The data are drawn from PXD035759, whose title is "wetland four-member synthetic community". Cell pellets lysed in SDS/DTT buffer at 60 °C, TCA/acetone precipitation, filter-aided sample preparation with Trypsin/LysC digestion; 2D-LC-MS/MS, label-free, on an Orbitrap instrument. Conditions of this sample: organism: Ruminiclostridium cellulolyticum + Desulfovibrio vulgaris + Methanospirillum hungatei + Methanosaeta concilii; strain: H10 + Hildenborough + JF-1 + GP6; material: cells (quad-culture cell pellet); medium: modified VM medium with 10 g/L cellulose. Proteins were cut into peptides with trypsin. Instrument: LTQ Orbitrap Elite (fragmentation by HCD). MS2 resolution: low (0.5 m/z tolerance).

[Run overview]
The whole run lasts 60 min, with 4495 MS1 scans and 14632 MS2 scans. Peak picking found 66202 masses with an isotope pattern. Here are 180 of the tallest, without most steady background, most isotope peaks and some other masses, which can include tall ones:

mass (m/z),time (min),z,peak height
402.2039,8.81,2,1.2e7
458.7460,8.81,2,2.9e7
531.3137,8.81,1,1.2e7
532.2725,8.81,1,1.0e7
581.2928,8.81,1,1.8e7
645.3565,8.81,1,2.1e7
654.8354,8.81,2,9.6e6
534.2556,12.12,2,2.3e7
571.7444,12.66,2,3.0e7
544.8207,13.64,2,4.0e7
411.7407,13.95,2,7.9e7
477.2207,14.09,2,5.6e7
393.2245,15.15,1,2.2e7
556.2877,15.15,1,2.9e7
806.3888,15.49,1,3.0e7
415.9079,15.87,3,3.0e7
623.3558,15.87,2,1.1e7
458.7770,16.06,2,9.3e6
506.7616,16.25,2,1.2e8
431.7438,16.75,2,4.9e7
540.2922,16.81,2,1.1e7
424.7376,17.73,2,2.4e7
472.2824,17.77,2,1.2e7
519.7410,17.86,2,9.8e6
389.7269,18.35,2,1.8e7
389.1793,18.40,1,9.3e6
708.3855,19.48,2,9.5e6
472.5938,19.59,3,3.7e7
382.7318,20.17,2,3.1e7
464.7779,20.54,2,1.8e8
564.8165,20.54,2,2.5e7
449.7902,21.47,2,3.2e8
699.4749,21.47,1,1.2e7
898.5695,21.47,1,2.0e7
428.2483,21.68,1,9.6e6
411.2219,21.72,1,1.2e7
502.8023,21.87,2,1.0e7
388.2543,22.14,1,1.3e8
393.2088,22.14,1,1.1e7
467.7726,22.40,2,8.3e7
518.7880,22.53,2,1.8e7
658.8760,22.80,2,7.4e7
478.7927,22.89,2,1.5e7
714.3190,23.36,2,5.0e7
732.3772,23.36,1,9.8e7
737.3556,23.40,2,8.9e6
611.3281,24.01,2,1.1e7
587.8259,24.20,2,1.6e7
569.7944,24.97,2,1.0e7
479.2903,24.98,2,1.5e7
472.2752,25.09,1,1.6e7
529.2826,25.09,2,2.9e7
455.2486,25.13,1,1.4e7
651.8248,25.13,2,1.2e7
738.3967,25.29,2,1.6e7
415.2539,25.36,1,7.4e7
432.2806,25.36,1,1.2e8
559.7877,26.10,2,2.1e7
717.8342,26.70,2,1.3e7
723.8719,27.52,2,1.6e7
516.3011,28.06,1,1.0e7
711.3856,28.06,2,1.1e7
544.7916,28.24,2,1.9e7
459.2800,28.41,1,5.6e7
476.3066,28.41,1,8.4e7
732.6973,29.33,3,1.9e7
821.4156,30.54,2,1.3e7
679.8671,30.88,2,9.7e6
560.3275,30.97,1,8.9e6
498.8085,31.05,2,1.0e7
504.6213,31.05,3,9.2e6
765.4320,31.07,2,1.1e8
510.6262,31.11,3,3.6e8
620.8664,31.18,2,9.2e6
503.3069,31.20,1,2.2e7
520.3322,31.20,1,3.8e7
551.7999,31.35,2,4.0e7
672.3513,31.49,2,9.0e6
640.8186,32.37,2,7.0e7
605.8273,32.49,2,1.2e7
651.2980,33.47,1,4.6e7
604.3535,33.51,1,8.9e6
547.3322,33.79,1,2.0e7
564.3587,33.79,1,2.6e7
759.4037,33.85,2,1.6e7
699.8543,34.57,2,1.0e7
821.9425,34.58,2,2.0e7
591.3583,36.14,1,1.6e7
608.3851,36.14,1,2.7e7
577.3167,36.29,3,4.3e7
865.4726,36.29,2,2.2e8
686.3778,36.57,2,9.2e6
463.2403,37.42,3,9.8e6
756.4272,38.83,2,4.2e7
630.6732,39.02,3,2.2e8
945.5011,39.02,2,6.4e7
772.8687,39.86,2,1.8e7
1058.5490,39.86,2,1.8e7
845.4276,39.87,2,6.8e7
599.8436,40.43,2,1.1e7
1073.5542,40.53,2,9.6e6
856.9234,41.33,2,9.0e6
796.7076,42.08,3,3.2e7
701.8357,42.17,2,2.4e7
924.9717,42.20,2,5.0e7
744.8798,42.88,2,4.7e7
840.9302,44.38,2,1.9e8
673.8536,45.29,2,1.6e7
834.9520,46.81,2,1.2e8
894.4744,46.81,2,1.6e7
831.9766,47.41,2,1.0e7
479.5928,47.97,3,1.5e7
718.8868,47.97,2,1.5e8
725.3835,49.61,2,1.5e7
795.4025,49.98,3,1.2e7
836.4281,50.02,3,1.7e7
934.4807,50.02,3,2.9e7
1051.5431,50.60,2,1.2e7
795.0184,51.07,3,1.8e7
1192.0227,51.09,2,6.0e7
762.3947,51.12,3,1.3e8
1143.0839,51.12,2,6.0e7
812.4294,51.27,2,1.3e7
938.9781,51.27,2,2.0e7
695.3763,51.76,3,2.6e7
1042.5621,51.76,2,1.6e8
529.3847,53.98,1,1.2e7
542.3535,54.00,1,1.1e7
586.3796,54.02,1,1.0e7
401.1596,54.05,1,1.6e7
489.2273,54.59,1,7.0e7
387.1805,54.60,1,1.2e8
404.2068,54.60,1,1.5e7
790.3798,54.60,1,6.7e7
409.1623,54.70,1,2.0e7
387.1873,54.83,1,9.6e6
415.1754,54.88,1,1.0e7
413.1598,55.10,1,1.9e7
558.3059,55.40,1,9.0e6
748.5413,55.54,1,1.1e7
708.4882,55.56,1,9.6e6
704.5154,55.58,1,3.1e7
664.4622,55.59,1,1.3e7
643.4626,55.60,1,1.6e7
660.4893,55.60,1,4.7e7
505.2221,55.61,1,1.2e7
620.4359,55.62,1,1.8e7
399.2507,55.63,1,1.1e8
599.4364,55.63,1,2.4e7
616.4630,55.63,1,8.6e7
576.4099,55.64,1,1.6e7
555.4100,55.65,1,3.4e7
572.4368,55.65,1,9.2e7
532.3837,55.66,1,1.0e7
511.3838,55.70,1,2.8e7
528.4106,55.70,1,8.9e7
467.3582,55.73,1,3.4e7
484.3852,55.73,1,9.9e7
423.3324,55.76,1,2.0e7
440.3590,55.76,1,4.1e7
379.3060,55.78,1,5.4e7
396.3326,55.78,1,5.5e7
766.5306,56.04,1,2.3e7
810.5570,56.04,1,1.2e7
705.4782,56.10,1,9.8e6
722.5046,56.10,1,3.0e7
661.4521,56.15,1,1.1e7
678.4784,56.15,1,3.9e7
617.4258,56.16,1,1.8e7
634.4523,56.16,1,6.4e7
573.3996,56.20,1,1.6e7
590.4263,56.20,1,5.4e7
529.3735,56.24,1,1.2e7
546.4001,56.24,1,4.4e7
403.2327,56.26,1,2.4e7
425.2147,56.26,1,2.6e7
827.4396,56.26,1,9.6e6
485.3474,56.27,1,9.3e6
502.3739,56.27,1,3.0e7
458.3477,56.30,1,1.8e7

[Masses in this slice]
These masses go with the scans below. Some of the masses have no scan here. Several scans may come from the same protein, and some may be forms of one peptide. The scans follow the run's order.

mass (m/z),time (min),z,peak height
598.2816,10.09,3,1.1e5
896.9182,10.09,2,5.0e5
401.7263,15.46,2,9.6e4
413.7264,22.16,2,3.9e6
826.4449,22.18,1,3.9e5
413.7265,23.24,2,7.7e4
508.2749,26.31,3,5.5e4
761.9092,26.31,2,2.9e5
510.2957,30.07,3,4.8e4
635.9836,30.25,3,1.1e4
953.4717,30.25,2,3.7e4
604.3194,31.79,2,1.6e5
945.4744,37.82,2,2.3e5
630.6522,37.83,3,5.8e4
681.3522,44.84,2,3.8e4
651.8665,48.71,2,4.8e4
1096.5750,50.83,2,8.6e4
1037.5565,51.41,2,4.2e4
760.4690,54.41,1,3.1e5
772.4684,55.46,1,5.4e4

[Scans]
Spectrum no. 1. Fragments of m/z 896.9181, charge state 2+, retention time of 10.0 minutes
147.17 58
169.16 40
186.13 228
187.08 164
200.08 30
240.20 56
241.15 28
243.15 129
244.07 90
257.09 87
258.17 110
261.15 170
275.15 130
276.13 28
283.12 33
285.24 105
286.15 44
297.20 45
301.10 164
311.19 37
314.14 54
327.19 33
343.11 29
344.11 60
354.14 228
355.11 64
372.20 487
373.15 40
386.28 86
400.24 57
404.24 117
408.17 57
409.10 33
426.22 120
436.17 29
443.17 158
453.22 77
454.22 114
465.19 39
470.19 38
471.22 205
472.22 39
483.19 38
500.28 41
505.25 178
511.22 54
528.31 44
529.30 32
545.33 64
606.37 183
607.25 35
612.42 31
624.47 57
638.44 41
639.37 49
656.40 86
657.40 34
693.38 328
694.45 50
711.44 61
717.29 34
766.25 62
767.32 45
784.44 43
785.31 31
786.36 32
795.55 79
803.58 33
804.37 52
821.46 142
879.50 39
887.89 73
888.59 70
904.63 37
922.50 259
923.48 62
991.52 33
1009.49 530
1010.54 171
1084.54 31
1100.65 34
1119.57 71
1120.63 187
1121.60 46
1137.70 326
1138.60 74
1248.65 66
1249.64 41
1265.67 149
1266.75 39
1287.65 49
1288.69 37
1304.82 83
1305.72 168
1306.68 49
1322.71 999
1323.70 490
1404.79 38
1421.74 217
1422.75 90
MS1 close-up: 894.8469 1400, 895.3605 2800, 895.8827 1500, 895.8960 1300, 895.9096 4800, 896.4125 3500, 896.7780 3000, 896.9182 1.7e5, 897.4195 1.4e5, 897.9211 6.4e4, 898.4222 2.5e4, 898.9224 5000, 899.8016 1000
What each peak is: 147.17 y1; 275.15 y2; 404.24 y3; 606.37 y5; 693.38 y6; 821.46 y7; 922.50 y8; 1009.49 y9; 1137.70 y10; 1265.67 y11; 1322.71 y12; 1421.74 y13; 711.44 y13²⁺; 187.08 b2; 372.20 b4; 471.22 b5; 528.31 b6; 656.40 b7; 784.44 b8; 1100.65 b11; 258.17 y2-NH3; 386.28 y3-H2O; 804.37 y7-NH3; 991.52 y9-H2O; 1119.57 y10-H2O; 1120.63 y10-NH3; 1248.65 y11-NH3; 1305.72 y12-NH3; 1404.79 y13-NH3; 169.16 b2-H2O; 354.14 b4-H2O; 453.22 b5-H2O; 454.22 b5-NH3; 511.22 b6-NH3; 638.44 b7-H2O; 639.37 b7-NH3; 344.11 a4; 500.28 a6; 505.25 y4 or y9²⁺; 373.15 b4+i; 472.22 b5+i; 607.25 y5+i; 657.40 b7+i; 694.45 y6+i; 923.48 y8+i; 1010.54 y9+i; 1121.60 y10-NH3+i; 1138.60 y10+i; 1249.64 y11-NH3+i; 1266.75 y11+i; 1306.68 y12-NH3+i; 1323.70 y12+i; 1422.75 y13+i
Ranked matches:
* ADGQVGQQSTQSTTQ[+0.9840]QK (probable, 90%)
* ADGQVGQQSTQSTTQQ[+0.9840]K (unlikely, 10%)
From: Uncharacterized protein (Ccel_0135, B8I4G9)

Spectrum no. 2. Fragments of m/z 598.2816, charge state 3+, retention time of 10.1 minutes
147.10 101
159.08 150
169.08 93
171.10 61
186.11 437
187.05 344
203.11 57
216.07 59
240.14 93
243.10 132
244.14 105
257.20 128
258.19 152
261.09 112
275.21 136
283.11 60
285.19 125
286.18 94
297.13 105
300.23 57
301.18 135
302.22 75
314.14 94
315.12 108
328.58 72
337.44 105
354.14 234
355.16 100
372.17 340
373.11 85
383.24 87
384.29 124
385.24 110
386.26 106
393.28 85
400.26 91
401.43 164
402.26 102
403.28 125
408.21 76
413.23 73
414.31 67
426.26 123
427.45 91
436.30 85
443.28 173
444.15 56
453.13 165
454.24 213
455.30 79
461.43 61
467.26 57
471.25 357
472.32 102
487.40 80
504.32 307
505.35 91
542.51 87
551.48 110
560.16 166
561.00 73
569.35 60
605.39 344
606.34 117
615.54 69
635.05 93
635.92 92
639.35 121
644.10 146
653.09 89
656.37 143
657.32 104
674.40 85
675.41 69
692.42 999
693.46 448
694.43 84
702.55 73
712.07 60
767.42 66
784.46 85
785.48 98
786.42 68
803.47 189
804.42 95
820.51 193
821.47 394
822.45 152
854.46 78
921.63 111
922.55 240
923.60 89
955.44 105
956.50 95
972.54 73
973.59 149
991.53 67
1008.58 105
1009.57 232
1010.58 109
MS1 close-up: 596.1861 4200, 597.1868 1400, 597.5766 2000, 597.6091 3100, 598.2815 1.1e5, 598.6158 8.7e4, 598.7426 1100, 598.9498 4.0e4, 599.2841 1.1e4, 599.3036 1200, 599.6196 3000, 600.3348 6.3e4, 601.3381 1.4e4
Same neutral mass as scan 1, in a different charge state and at about the same time. A modification may sit on another residue here, which would move the fragments between the two sites. Shared peaks include that scan's b5, b7, b8, y1, y2, y7, y8 and y9.
What each peak is: 147.10 y1; 275.21 y2; 403.28 y3; 504.32 y4; 605.39 y5; 692.42 y6; 821.47 y7; 922.55 y8; 1009.57 y9; 569.35 y10²⁺; 372.17 b4; 471.25 b5; 656.37 b7; 784.46 b8; 436.30 b9²⁺; 972.54 b10; 551.48 b11²⁺; 257.20 y2-H2O; 258.19 y2-NH3; 674.40 y6-H2O; 803.47 y7-H2O; 991.53 y9-H2O; 702.55 y13-H2O²⁺; 169.08 b2-H2O; 454.24 b5-NH3; 639.35 b7-NH3; 854.46 b9-NH3; 216.07 a3; 443.28 a5; 373.11 b4+i; 455.30 b5-NH3+i; 472.32 b5+i; 606.34 y5+i; 693.46 y6+i; 804.42 y7-H2O+i; 822.45 y7+i; 923.60 y8+i; 1010.58 y9+i
Ranked matches:
* ADGQVGQQSTQ[+0.9840]STTQQK (probable, 90%)
From: Uncharacterized protein (Ccel_0135, B8I4G9)

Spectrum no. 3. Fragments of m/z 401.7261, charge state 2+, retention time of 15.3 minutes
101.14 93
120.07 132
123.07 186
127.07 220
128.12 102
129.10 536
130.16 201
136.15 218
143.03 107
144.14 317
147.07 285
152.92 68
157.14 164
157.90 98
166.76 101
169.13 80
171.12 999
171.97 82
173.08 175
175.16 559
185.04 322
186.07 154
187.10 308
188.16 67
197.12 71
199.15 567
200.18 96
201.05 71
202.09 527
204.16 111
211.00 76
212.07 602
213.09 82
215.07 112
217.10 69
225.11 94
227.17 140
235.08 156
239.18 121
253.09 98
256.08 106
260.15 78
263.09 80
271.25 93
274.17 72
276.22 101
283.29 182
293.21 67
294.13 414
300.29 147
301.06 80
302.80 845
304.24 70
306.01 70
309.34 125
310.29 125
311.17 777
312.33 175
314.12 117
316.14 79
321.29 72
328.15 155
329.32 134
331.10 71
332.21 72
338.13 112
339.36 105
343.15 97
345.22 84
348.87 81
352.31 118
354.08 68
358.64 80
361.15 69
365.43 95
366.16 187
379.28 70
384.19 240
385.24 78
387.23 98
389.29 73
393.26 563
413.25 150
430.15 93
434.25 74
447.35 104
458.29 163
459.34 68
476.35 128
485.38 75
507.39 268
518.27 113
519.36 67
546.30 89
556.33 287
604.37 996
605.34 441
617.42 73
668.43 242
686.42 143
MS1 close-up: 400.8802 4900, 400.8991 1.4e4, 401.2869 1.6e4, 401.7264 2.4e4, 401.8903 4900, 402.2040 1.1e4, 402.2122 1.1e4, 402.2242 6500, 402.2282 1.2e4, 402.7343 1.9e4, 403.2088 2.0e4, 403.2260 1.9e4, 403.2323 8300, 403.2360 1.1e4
What each peak is: -
Ranked matches: unassigned

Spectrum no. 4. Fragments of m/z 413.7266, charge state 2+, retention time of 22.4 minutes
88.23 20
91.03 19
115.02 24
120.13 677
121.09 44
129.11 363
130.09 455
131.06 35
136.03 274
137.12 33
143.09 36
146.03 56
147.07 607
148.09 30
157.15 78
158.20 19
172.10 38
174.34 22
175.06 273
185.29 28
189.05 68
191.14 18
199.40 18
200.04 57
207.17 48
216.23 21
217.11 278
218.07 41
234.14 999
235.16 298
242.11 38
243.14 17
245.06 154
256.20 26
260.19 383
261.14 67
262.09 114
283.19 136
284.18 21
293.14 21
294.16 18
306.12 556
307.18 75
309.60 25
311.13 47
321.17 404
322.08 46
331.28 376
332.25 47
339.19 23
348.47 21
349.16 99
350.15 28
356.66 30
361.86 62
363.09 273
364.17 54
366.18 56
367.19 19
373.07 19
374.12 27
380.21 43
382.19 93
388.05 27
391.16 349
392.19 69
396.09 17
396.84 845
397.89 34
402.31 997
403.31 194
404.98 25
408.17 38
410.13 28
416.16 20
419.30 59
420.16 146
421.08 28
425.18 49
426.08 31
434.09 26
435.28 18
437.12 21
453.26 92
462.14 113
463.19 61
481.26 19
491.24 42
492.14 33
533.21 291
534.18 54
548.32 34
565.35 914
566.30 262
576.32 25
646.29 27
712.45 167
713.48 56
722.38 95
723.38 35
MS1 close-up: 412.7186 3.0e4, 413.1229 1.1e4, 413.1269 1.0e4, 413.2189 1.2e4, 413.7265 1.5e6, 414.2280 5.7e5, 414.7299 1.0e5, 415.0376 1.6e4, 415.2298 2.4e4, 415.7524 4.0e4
What each peak is: 147.07 y1; 260.19 y2; 331.28 y3; 402.31 y4; 565.35 y5; 283.19 y5²⁺; 712.45 y6; 262.09 b2; 425.18 b3; 129.11 y1-H2O; 130.09 y1-NH3; 548.32 y5-NH3; 245.06 b2-NH3; 408.17 b3-NH3; 234.14 a2; 120.13 immonium F; 136.03 immonium Y; 403.31 y4+i; 566.30 y5+i; 713.48 y6+i
Ranked matches:
* NFYAAIK (confident, 99%)
From: Nitroreductase (Ccel_2494, B8I657)

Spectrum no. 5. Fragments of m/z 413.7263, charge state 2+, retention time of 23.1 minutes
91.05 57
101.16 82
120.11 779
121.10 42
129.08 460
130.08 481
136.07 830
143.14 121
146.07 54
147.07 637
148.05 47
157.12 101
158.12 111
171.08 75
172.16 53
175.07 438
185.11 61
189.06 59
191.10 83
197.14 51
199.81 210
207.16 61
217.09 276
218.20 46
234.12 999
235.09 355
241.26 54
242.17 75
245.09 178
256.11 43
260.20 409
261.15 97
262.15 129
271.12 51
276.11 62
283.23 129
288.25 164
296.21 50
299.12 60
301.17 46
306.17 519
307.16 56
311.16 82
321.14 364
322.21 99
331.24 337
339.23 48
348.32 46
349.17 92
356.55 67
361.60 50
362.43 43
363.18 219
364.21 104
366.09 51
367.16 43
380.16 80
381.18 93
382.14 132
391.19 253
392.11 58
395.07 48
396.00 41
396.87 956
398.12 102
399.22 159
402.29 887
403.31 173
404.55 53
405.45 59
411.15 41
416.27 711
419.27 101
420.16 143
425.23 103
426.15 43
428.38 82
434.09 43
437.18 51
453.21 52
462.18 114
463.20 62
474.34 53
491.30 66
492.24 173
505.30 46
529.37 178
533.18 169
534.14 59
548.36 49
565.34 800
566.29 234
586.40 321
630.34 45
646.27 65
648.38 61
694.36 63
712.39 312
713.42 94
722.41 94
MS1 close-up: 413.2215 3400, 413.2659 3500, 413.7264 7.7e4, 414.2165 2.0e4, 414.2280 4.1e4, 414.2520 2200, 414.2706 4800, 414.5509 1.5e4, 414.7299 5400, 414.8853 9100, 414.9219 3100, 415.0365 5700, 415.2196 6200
The same precursor as scan 4. Shared peaks include scan 4's b3, y1, y2, y3, y4, y5, y5²⁺ and y6.
What each peak is: 147.07 y1; 260.20 y2; 331.24 y3; 402.29 y4; 565.34 y5; 283.23 y5²⁺; 712.39 y6; 262.15 b2; 425.23 b3; 129.08 y1-H2O; 242.17 y2-H2O; 245.09 b2-NH3; 234.12 a2; 120.11 immonium F; 136.07 immonium Y; 403.31 y4+i; 566.29 y5+i; 713.42 y6+i
Ranked matches:
* NFYAAIK (confident, 99%)
From: Nitroreductase (Ccel_2494, B8I657)

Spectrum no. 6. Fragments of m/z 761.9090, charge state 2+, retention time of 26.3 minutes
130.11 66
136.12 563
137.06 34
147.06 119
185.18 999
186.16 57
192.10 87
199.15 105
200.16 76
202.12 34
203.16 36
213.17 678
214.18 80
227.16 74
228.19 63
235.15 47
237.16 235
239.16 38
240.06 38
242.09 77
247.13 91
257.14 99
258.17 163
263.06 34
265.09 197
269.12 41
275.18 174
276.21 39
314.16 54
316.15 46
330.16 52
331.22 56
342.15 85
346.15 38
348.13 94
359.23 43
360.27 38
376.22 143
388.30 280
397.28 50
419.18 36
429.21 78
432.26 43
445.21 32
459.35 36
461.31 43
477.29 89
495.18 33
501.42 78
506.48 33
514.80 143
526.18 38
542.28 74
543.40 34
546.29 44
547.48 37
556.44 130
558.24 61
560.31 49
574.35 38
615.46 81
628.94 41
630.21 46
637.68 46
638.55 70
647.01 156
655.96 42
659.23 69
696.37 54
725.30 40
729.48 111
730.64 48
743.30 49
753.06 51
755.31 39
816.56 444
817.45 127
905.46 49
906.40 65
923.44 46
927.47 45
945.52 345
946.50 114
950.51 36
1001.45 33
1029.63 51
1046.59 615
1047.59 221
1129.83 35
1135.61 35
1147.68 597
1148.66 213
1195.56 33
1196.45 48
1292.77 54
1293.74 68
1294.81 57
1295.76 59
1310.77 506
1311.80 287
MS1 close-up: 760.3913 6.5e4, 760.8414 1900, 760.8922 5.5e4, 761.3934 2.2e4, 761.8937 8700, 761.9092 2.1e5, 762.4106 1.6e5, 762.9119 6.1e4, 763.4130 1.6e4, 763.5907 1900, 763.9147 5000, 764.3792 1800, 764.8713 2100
What each peak is: 147.06 y1; 275.18 y2; 388.30 y3; 501.42 y4; 615.46 y5; 729.48 y6; 816.56 y7; 945.52 y8; 1046.59 y9; 1147.68 y10; 574.35 y10²⁺; 1310.77 y11; 213.17 b2; 376.22 b3; 477.29 b4; 1135.61 b10; 130.11 y1-NH3; 257.14 y2-H2O; 258.17 y2-NH3; 927.47 y8-H2O; 1029.63 y9-NH3; 514.80 y9-H2O²⁺; 1292.77 y11-H2O; 1293.74 y11-NH3; 647.01 y11-H2O²⁺; 459.35 b4-H2O; 560.31 b5-H2O; 185.18 a2; 348.13 a3; 136.12 immonium Y; 730.64 y6+i; 817.45 y7+i; 946.50 y8+i; 1047.59 y9+i; 1148.66 y10+i; 1294.81 y11-NH3+i; 1311.80 y11+i
Ranked matches:
* LVYTTESNNIIQK (confident, 99%)
From: Cell wall hydrolase/autolysin (Ccel_2890, B8I884)

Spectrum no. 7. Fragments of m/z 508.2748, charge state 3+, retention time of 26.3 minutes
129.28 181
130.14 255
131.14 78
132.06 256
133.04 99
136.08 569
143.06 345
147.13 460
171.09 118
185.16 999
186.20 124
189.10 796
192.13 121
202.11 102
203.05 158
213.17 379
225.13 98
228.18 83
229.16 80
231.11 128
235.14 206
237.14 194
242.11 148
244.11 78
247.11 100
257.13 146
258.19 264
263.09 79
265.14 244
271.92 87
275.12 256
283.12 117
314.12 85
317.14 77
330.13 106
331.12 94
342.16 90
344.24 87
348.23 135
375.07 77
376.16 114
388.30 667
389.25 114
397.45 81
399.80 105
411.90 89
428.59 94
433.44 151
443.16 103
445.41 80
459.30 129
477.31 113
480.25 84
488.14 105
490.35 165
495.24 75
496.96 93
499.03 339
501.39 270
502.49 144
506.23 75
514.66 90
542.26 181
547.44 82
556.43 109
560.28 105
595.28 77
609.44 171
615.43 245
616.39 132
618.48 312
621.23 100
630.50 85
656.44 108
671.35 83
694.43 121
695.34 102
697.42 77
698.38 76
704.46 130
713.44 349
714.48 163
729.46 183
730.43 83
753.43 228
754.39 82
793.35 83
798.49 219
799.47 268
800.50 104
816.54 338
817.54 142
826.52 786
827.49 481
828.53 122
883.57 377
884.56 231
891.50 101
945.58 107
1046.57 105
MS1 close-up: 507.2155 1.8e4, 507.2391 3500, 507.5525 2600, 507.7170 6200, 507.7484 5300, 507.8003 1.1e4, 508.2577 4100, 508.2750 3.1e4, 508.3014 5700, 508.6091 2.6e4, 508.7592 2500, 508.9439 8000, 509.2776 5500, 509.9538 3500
Same neutral mass as scan 6, at another charge and at about the same time. Shared peaks include scan 6's y2, y3, y4, y5, y6, y7, y8 and y9.
What each peak is: 147.13 y1; 275.12 y2; 388.30 y3; 501.39 y4; 615.43 y5; 729.46 y6; 816.54 y7; 945.58 y8; 1046.57 y9; 213.17 b2; 376.16 b3; 477.31 b4; 130.14 y1-NH3; 258.19 y2-NH3; 459.30 b4-H2O; 185.16 a2; 348.23 a3; 136.08 immonium Y; 389.25 y3+i; 616.39 y5+i; 730.43 y6+i; 817.54 y7+i
Ranked matches:
* LVYTTESNNIIQK (confident, 99%)
From: Cell wall hydrolase/autolysin (Ccel_2890, B8I884)

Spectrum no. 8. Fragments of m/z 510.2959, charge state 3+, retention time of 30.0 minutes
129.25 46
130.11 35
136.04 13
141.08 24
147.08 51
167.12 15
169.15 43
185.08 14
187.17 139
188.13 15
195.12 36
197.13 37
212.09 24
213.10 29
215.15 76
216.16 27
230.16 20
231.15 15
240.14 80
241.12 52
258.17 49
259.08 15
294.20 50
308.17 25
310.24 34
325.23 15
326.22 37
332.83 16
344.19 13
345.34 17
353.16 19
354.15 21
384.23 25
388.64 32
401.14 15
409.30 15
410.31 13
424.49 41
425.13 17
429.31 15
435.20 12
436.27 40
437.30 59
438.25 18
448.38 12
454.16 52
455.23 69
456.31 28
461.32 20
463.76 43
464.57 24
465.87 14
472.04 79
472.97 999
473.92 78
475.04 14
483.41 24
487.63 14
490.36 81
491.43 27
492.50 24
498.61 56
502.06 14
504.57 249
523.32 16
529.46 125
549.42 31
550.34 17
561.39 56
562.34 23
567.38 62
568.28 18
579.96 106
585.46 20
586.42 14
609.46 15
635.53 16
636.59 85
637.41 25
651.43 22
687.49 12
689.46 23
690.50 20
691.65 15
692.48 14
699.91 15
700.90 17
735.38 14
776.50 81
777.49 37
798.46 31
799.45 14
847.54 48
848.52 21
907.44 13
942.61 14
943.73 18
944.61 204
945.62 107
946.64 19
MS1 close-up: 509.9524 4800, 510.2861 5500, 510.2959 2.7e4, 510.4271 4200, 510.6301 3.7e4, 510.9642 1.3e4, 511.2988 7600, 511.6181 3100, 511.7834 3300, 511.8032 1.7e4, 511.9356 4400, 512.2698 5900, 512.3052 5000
What each peak is: 147.08 y1; 529.46 y9²⁺; 636.59 y11²⁺; 258.17 b2; 240.14 b2-H2O; 187.17 b3²⁺ or y3²⁺
Ranked matches:
* EKDVNLNIVMLLK (unlikely, 30%)
* another sequence or form (likely, 70%)
From: Cell wall hydrolase/autolysin (Ccel_2890, B8I884), if the peptide is right

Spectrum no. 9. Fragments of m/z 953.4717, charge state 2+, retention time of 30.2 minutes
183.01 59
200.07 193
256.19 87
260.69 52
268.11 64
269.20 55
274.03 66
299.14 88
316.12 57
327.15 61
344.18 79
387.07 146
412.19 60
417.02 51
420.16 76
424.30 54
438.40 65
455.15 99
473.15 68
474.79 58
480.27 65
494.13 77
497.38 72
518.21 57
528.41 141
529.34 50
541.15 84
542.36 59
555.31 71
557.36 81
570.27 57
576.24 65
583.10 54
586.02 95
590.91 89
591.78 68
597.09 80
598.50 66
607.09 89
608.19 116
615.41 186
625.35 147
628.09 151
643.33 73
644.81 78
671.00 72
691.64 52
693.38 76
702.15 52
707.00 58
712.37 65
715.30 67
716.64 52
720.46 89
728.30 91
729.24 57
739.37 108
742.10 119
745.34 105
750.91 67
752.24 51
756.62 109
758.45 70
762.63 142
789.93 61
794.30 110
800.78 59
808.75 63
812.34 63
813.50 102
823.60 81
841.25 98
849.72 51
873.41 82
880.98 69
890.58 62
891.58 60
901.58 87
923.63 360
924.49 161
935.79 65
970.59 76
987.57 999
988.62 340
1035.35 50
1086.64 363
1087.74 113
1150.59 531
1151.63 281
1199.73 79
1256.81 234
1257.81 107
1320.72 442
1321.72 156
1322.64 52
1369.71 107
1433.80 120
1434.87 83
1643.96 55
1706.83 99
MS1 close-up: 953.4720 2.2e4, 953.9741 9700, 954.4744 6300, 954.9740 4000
What each peak is: 528.41 y5; 615.41 y6; 762.63 y7; 890.58 y8; 987.57 y9; 1150.59 y10; 1320.72 y12; 1433.80 y13; 1706.83 y16; 200.07 b2; 344.18 b4; 473.15 b5; 643.33 b7; 756.62 b8; 745.34 y7-NH3; 873.41 y8-NH3; 970.59 y9-NH3; 183.01 b2-NH3; 327.15 b4-NH3; 455.15 b5-H2O; 625.35 b7-H2O; 739.37 b8-NH3; 901.58 b9-H2O; 316.12 a4; 529.34 y5+i; 988.62 y9+i; 1151.63 y10+i; 1321.72 y12+i; 1434.87 y13+i
Ranked matches:
* AQGSELGIYPQM[+15.9949]SPNGIK (confident, 99%)
From: Iron-sulfur cluster carrier protein (Ccel_0628, B8I785)

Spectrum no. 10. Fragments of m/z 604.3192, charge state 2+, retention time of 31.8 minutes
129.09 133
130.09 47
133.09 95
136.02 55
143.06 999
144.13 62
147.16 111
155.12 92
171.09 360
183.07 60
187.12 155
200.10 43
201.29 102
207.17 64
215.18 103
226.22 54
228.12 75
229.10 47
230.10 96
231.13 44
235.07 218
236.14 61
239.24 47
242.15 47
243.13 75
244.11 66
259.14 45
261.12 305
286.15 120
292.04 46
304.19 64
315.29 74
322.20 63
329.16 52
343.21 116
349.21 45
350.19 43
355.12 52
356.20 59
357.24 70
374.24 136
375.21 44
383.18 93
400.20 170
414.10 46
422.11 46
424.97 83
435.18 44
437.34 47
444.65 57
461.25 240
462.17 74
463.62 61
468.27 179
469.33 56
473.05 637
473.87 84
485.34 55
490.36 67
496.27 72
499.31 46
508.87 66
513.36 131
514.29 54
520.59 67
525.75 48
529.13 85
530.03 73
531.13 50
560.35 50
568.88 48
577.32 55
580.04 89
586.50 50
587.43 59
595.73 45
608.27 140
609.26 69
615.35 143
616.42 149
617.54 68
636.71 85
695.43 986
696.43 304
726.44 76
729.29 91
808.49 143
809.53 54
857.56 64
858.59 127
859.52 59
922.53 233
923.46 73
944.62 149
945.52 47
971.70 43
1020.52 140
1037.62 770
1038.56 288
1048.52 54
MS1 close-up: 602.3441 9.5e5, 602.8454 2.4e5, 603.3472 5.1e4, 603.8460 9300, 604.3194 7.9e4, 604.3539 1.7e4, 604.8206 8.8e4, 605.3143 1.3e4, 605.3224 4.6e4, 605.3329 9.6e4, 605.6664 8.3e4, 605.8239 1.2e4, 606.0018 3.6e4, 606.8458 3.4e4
What each peak is: 147.16 y1; 261.12 y2; 374.24 y3; 461.25 y4; 608.27 y5; 695.43 y6; 808.49 y7; 922.53 y8; 1037.62 y9; 171.09 b2; 286.15 b3; 400.20 b4; 513.36 b5; 129.09 y1-H2O; 243.13 y2-H2O; 356.20 y3-H2O; 357.24 y3-NH3; 1020.52 y9-NH3; 383.18 b4-NH3; 496.27 b5-NH3; 729.29 b7-H2O; 143.06 a2; 375.21 y3+i; 462.17 y4+i; 514.29 b5+i; 609.26 y5+i; 696.43 y6+i; 809.53 y7+i; 923.46 y8+i; 1038.56 y9+i
Ranked matches:
* AVDNISFSINK (confident, 99%)
From: ABC transporter related (Ccel_2522, B8I685)

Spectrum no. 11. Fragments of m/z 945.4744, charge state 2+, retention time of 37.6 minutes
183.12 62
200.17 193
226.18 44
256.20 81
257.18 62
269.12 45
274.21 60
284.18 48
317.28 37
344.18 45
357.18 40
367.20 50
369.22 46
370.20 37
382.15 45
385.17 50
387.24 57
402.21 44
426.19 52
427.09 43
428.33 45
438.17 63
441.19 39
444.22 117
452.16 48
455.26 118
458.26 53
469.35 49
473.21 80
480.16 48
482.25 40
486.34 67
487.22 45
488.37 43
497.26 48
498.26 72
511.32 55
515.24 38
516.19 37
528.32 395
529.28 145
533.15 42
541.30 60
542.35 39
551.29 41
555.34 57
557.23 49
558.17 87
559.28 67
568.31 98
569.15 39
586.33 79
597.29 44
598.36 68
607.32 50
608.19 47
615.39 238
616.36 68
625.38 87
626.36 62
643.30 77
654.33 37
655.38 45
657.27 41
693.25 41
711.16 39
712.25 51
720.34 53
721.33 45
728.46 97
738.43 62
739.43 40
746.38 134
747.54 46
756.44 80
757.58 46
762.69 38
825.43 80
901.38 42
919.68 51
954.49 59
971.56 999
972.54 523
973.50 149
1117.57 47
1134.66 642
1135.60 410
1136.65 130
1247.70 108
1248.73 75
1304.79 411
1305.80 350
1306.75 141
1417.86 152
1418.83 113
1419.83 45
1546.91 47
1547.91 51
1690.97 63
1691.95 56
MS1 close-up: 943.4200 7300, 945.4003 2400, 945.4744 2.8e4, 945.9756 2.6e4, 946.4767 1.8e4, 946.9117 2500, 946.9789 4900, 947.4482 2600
Against scan 9, this peptide measures about 15.99 Da lighter. The peaks in common include scan 9's b2, b4, b5, b7, b8 and y5. Shifted by that mass: that scan's y7 to 746.38, y9 to 971.56, y10 to 1134.66, y12 to 1304.79, y13 to 1417.86.
What each peak is: 317.28 y3; 528.32 y5; 746.38 y7; 971.56 y9; 486.34 y9²⁺; 1134.66 y10; 1247.70 y11; 1304.79 y12; 1417.86 y13; 1546.91 y14; 1690.97 y16; 200.17 b2; 257.18 b3; 344.18 b4; 473.21 b5; 586.33 b6; 643.30 b7; 756.44 b8; 511.32 y5-NH3; 598.36 y6-NH3; 954.49 y9-NH3; 1117.57 y10-NH3; 183.12 b2-NH3; 455.26 b5-H2O; 568.31 b6-H2O; 625.38 b7-H2O; 738.43 b8-H2O; 615.39 y6 or a7; 728.46 a8 or y7-H2O; 529.28 y5+i; 569.15 b6-H2O+i; 747.54 y7+i; 757.58 b8+i; 972.54 y9+i; 1135.60 y10+i; 1248.73 y11+i; 1305.80 y12+i; 1418.83 y13+i; 1547.91 y14+i; 1691.95 y16+i
Ranked matches:
* AQGSELGIYPQMSPNGIK (confident, 99%)
From: Iron-sulfur cluster carrier protein (Ccel_0628, B8I785)

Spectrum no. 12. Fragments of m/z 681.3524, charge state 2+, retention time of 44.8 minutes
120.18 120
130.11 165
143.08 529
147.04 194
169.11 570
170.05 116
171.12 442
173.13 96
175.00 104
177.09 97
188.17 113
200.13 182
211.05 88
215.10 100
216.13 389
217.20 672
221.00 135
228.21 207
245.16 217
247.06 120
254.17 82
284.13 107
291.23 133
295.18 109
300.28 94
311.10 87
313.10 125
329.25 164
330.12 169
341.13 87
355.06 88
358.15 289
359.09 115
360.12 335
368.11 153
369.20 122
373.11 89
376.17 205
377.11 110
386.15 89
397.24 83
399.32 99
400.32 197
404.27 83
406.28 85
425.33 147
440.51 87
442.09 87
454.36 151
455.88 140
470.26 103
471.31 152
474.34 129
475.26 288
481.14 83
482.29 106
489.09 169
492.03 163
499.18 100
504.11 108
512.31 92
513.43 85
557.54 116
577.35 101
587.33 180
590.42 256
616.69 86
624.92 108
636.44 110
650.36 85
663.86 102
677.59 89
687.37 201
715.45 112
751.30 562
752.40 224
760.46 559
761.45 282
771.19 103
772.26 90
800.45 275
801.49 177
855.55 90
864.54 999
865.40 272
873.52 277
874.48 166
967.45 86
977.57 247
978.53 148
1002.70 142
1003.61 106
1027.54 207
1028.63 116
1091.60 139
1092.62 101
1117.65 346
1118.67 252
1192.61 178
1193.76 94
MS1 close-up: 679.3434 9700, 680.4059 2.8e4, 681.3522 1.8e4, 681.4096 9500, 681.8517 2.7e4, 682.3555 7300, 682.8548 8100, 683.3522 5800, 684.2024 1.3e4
What each peak is: 147.04 y1; 291.23 y3; 404.27 y4; 475.26 y5; 590.42 y6; 760.46 y8; 873.52 y9; 1002.70 y10; 1117.65 y11; 245.16 b2; 360.12 b3; 489.09 b4; 130.11 y1-NH3; 216.13 y2-H2O; 471.31 b4-H2O; 217.20 a2; 761.45 y8+i; 874.48 y9+i; 1003.61 y10+i; 1118.67 y11+i
Ranked matches:
* LMDELGLDALGSK (confident, 99%)
From: Heat shock protein Hsp20 (MCON_1156, F4BZR0, Methanothrix soehngenii)

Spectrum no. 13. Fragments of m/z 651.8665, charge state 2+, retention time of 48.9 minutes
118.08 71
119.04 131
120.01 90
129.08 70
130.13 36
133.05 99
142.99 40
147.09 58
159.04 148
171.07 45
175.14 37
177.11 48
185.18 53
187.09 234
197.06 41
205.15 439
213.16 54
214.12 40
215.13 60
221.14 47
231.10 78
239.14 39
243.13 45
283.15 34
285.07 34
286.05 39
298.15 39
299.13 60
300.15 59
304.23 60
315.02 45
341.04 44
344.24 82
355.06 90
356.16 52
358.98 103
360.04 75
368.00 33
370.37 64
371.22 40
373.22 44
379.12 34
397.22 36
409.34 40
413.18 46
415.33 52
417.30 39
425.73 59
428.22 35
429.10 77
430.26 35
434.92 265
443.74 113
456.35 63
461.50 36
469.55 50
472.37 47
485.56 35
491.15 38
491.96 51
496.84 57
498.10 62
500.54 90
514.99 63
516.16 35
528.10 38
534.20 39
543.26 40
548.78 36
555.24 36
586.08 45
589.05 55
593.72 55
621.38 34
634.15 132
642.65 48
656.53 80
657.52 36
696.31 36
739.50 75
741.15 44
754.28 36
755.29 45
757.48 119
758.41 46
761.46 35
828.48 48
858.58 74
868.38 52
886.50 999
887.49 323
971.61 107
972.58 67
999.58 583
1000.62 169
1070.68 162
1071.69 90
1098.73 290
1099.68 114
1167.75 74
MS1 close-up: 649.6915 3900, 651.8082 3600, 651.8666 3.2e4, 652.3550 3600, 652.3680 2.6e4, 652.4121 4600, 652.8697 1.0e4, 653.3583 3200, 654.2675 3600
What each peak is: 118.08 y1; 205.15 y2; 304.23 y3; 417.30 y4; 456.35 b4; 543.26 b5; 656.53 b6; 757.48 b7; 886.50 b8; 443.74 b8²⁺; 999.58 b9; 500.54 b9²⁺; 1098.73 b10; 187.09 y2-H2O; 197.06 b2-NH3; 739.50 b7-H2O; 434.92 b8-H2O²⁺; 1167.75 b11-H2O; 428.22 a4; 971.61 a9; 1070.68 a10; 657.52 b6+i; 758.41 b7+i; 887.49 b8+i; 1000.62 b9+i; 1099.68 b10+i
Ranked matches:
* GRIESLTEIVSV (confident, 99%)
From: ATP synthase subunit delta (atpH, B8I576)

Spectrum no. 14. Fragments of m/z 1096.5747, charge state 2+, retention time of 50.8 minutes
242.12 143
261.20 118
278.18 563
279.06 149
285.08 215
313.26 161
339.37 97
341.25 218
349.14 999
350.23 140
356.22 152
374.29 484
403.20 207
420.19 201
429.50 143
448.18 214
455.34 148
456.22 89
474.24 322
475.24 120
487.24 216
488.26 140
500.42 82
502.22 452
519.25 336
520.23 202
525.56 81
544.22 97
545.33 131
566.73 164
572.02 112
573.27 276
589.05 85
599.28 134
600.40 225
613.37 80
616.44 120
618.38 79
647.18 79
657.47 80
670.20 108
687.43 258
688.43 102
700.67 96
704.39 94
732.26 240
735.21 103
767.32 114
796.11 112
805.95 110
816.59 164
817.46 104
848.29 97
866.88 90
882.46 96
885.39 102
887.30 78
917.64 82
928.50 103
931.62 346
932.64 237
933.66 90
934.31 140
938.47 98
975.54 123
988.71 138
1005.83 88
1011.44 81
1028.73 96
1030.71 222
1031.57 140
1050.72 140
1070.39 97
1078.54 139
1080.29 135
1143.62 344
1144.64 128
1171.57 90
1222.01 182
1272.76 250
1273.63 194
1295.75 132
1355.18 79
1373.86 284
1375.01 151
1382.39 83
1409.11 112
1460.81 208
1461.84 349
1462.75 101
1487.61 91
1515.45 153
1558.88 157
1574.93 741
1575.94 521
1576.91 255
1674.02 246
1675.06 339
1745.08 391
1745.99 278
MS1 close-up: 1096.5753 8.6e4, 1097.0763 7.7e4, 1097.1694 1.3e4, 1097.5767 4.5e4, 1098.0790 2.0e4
What each peak is: 374.29 y4; 487.24 y5; 687.43 y7; 816.59 y8; 931.62 y9; 1030.71 y10; 1143.62 y11; 1272.76 y12; 1373.86 y13; 1460.81 y14; 1574.93 y15; 1674.02 y16; 1745.08 y17; 278.18 b2; 349.14 b3; 448.18 b4; 519.25 b5; 618.38 b6; 732.26 b7; 356.22 y4-H2O; 261.20 b2-NH3; 502.22 b5-NH3; 420.19 a4; 704.39 a7; 600.40 y6 or b6-H2O; 350.23 b3+i; 688.43 y7+i; 817.46 y8+i; 932.64 y9+i; 1273.63 y12+i; 1375.01 y13+i; 1575.94 y15+i; 1745.99 y17+i
Ranked matches:
* YNAVAVNSTEIVDESLIGGLK (confident, 99%)
From: ATP synthase subunit delta (atpH, B8I576)

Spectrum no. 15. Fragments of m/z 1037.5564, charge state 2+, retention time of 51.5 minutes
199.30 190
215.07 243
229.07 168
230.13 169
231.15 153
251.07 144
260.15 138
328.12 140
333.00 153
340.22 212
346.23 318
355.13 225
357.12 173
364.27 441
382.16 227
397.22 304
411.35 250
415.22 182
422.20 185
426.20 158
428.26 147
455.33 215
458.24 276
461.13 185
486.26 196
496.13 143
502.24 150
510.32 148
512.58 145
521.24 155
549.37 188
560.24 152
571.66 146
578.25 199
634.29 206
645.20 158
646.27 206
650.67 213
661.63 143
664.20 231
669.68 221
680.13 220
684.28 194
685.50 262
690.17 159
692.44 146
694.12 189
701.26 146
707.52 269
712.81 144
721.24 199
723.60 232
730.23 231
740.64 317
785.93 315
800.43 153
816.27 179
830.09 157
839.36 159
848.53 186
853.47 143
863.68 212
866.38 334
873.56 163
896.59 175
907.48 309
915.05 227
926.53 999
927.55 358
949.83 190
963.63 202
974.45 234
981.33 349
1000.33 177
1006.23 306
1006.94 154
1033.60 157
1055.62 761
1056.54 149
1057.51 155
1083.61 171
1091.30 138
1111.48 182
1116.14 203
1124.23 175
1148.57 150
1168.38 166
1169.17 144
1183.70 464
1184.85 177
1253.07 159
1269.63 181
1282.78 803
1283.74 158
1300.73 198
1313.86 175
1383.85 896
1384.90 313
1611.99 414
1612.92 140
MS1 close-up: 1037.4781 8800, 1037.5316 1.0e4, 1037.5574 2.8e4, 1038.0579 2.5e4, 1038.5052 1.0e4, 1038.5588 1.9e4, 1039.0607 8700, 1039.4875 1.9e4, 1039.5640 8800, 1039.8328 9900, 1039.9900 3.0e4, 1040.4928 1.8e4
What each peak is: 458.24 y4; 926.53 y8; 1055.62 y9; 1183.70 y10; 1282.78 y11; 1383.85 y12; 692.44 y12²⁺; 1611.99 y14; 251.07 b2; 364.27 b3; 578.25 b5; 1148.57 b10; 346.23 b3-H2O; 560.24 b5-H2O; 873.56 b8-H2O; 927.55 y8+i; 1056.54 y9+i; 1184.85 y10+i; 1283.74 y11+i; 1384.90 y12+i; 1612.92 y14+i
Ranked matches:
* YSIVDLTVQEPEIEGIIR (confident, 99%)
From: ABC transporter related (Ccel_2522, B8I685)

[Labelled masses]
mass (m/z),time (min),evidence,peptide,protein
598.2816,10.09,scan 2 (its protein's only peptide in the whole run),ADGQVGQQSTQ[+0.9840]STTQQK,Uncharacterized protein (B8I4G9) (rests on one peptide)
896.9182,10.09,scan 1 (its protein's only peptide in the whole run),ADGQVGQQSTQSTTQ[+0.9840]QK (site uncertain),Uncharacterized protein (B8I4G9) (rests on one peptide)
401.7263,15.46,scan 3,unknown,-
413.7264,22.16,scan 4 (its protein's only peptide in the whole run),NFYAAIK,Nitroreductase (B8I657) (rests on one peptide)
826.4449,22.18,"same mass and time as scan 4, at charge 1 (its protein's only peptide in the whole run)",NFYAAIK,Nitroreductase (B8I657) (rests on one peptide)
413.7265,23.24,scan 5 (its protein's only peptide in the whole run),NFYAAIK,Nitroreductase (B8I657) (rests on one peptide)
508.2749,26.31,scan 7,LVYTTESNNIIQK,Cell wall hydrolase/autolysin (B8I884)
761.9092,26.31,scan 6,LVYTTESNNIIQK,Cell wall hydrolase/autolysin (B8I884)
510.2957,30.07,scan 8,EKDVNLNIVMLLK (only a guess),"Cell wall hydrolase/autolysin (B8I884), if the peptide is right"
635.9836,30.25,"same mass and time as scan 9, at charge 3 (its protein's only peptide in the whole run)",AQGSELGIYPQM[+15.9949]SPNGIK,Iron-sulfur cluster carrier protein (B8I785) (rests on one peptide)
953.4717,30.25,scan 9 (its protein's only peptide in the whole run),AQGSELGIYPQM[+15.9949]SPNGIK,Iron-sulfur cluster carrier protein (B8I785) (rests on one peptide)
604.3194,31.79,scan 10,AVDNISFSINK,ABC transporter related (B8I685)
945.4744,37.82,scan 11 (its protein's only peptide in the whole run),AQGSELGIYPQMSPNGIK,Iron-sulfur cluster carrier protein (B8I785) (rests on one peptide)
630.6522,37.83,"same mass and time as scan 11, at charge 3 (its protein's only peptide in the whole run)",AQGSELGIYPQMSPNGIK,Iron-sulfur cluster carrier protein (B8I785) (rests on one peptide)
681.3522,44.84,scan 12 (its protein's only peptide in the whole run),LMDELGLDALGSK,Heat shock protein Hsp20 (F4BZR0) (rests on one peptide)
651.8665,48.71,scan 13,GRIESLTEIVSV,atpH
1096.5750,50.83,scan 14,YNAVAVNSTEIVDESLIGGLK,atpH
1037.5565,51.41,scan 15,YSIVDLTVQEPEIEGIIR,ABC transporter related (B8I685)
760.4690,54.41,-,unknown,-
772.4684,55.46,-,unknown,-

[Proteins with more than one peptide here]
- Scans 10 and 15: 2 peptides of ABC transporter related (Ccel_2522, B8I685). These scans cover residues 39-49 and 302-319 of its 336 residues.
- Scans 13 and 14: 2 peptides of ATP synthase subunit delta (atpH, B8I576). These scans cover residues 130-150 and 164-175 of its 175 residues.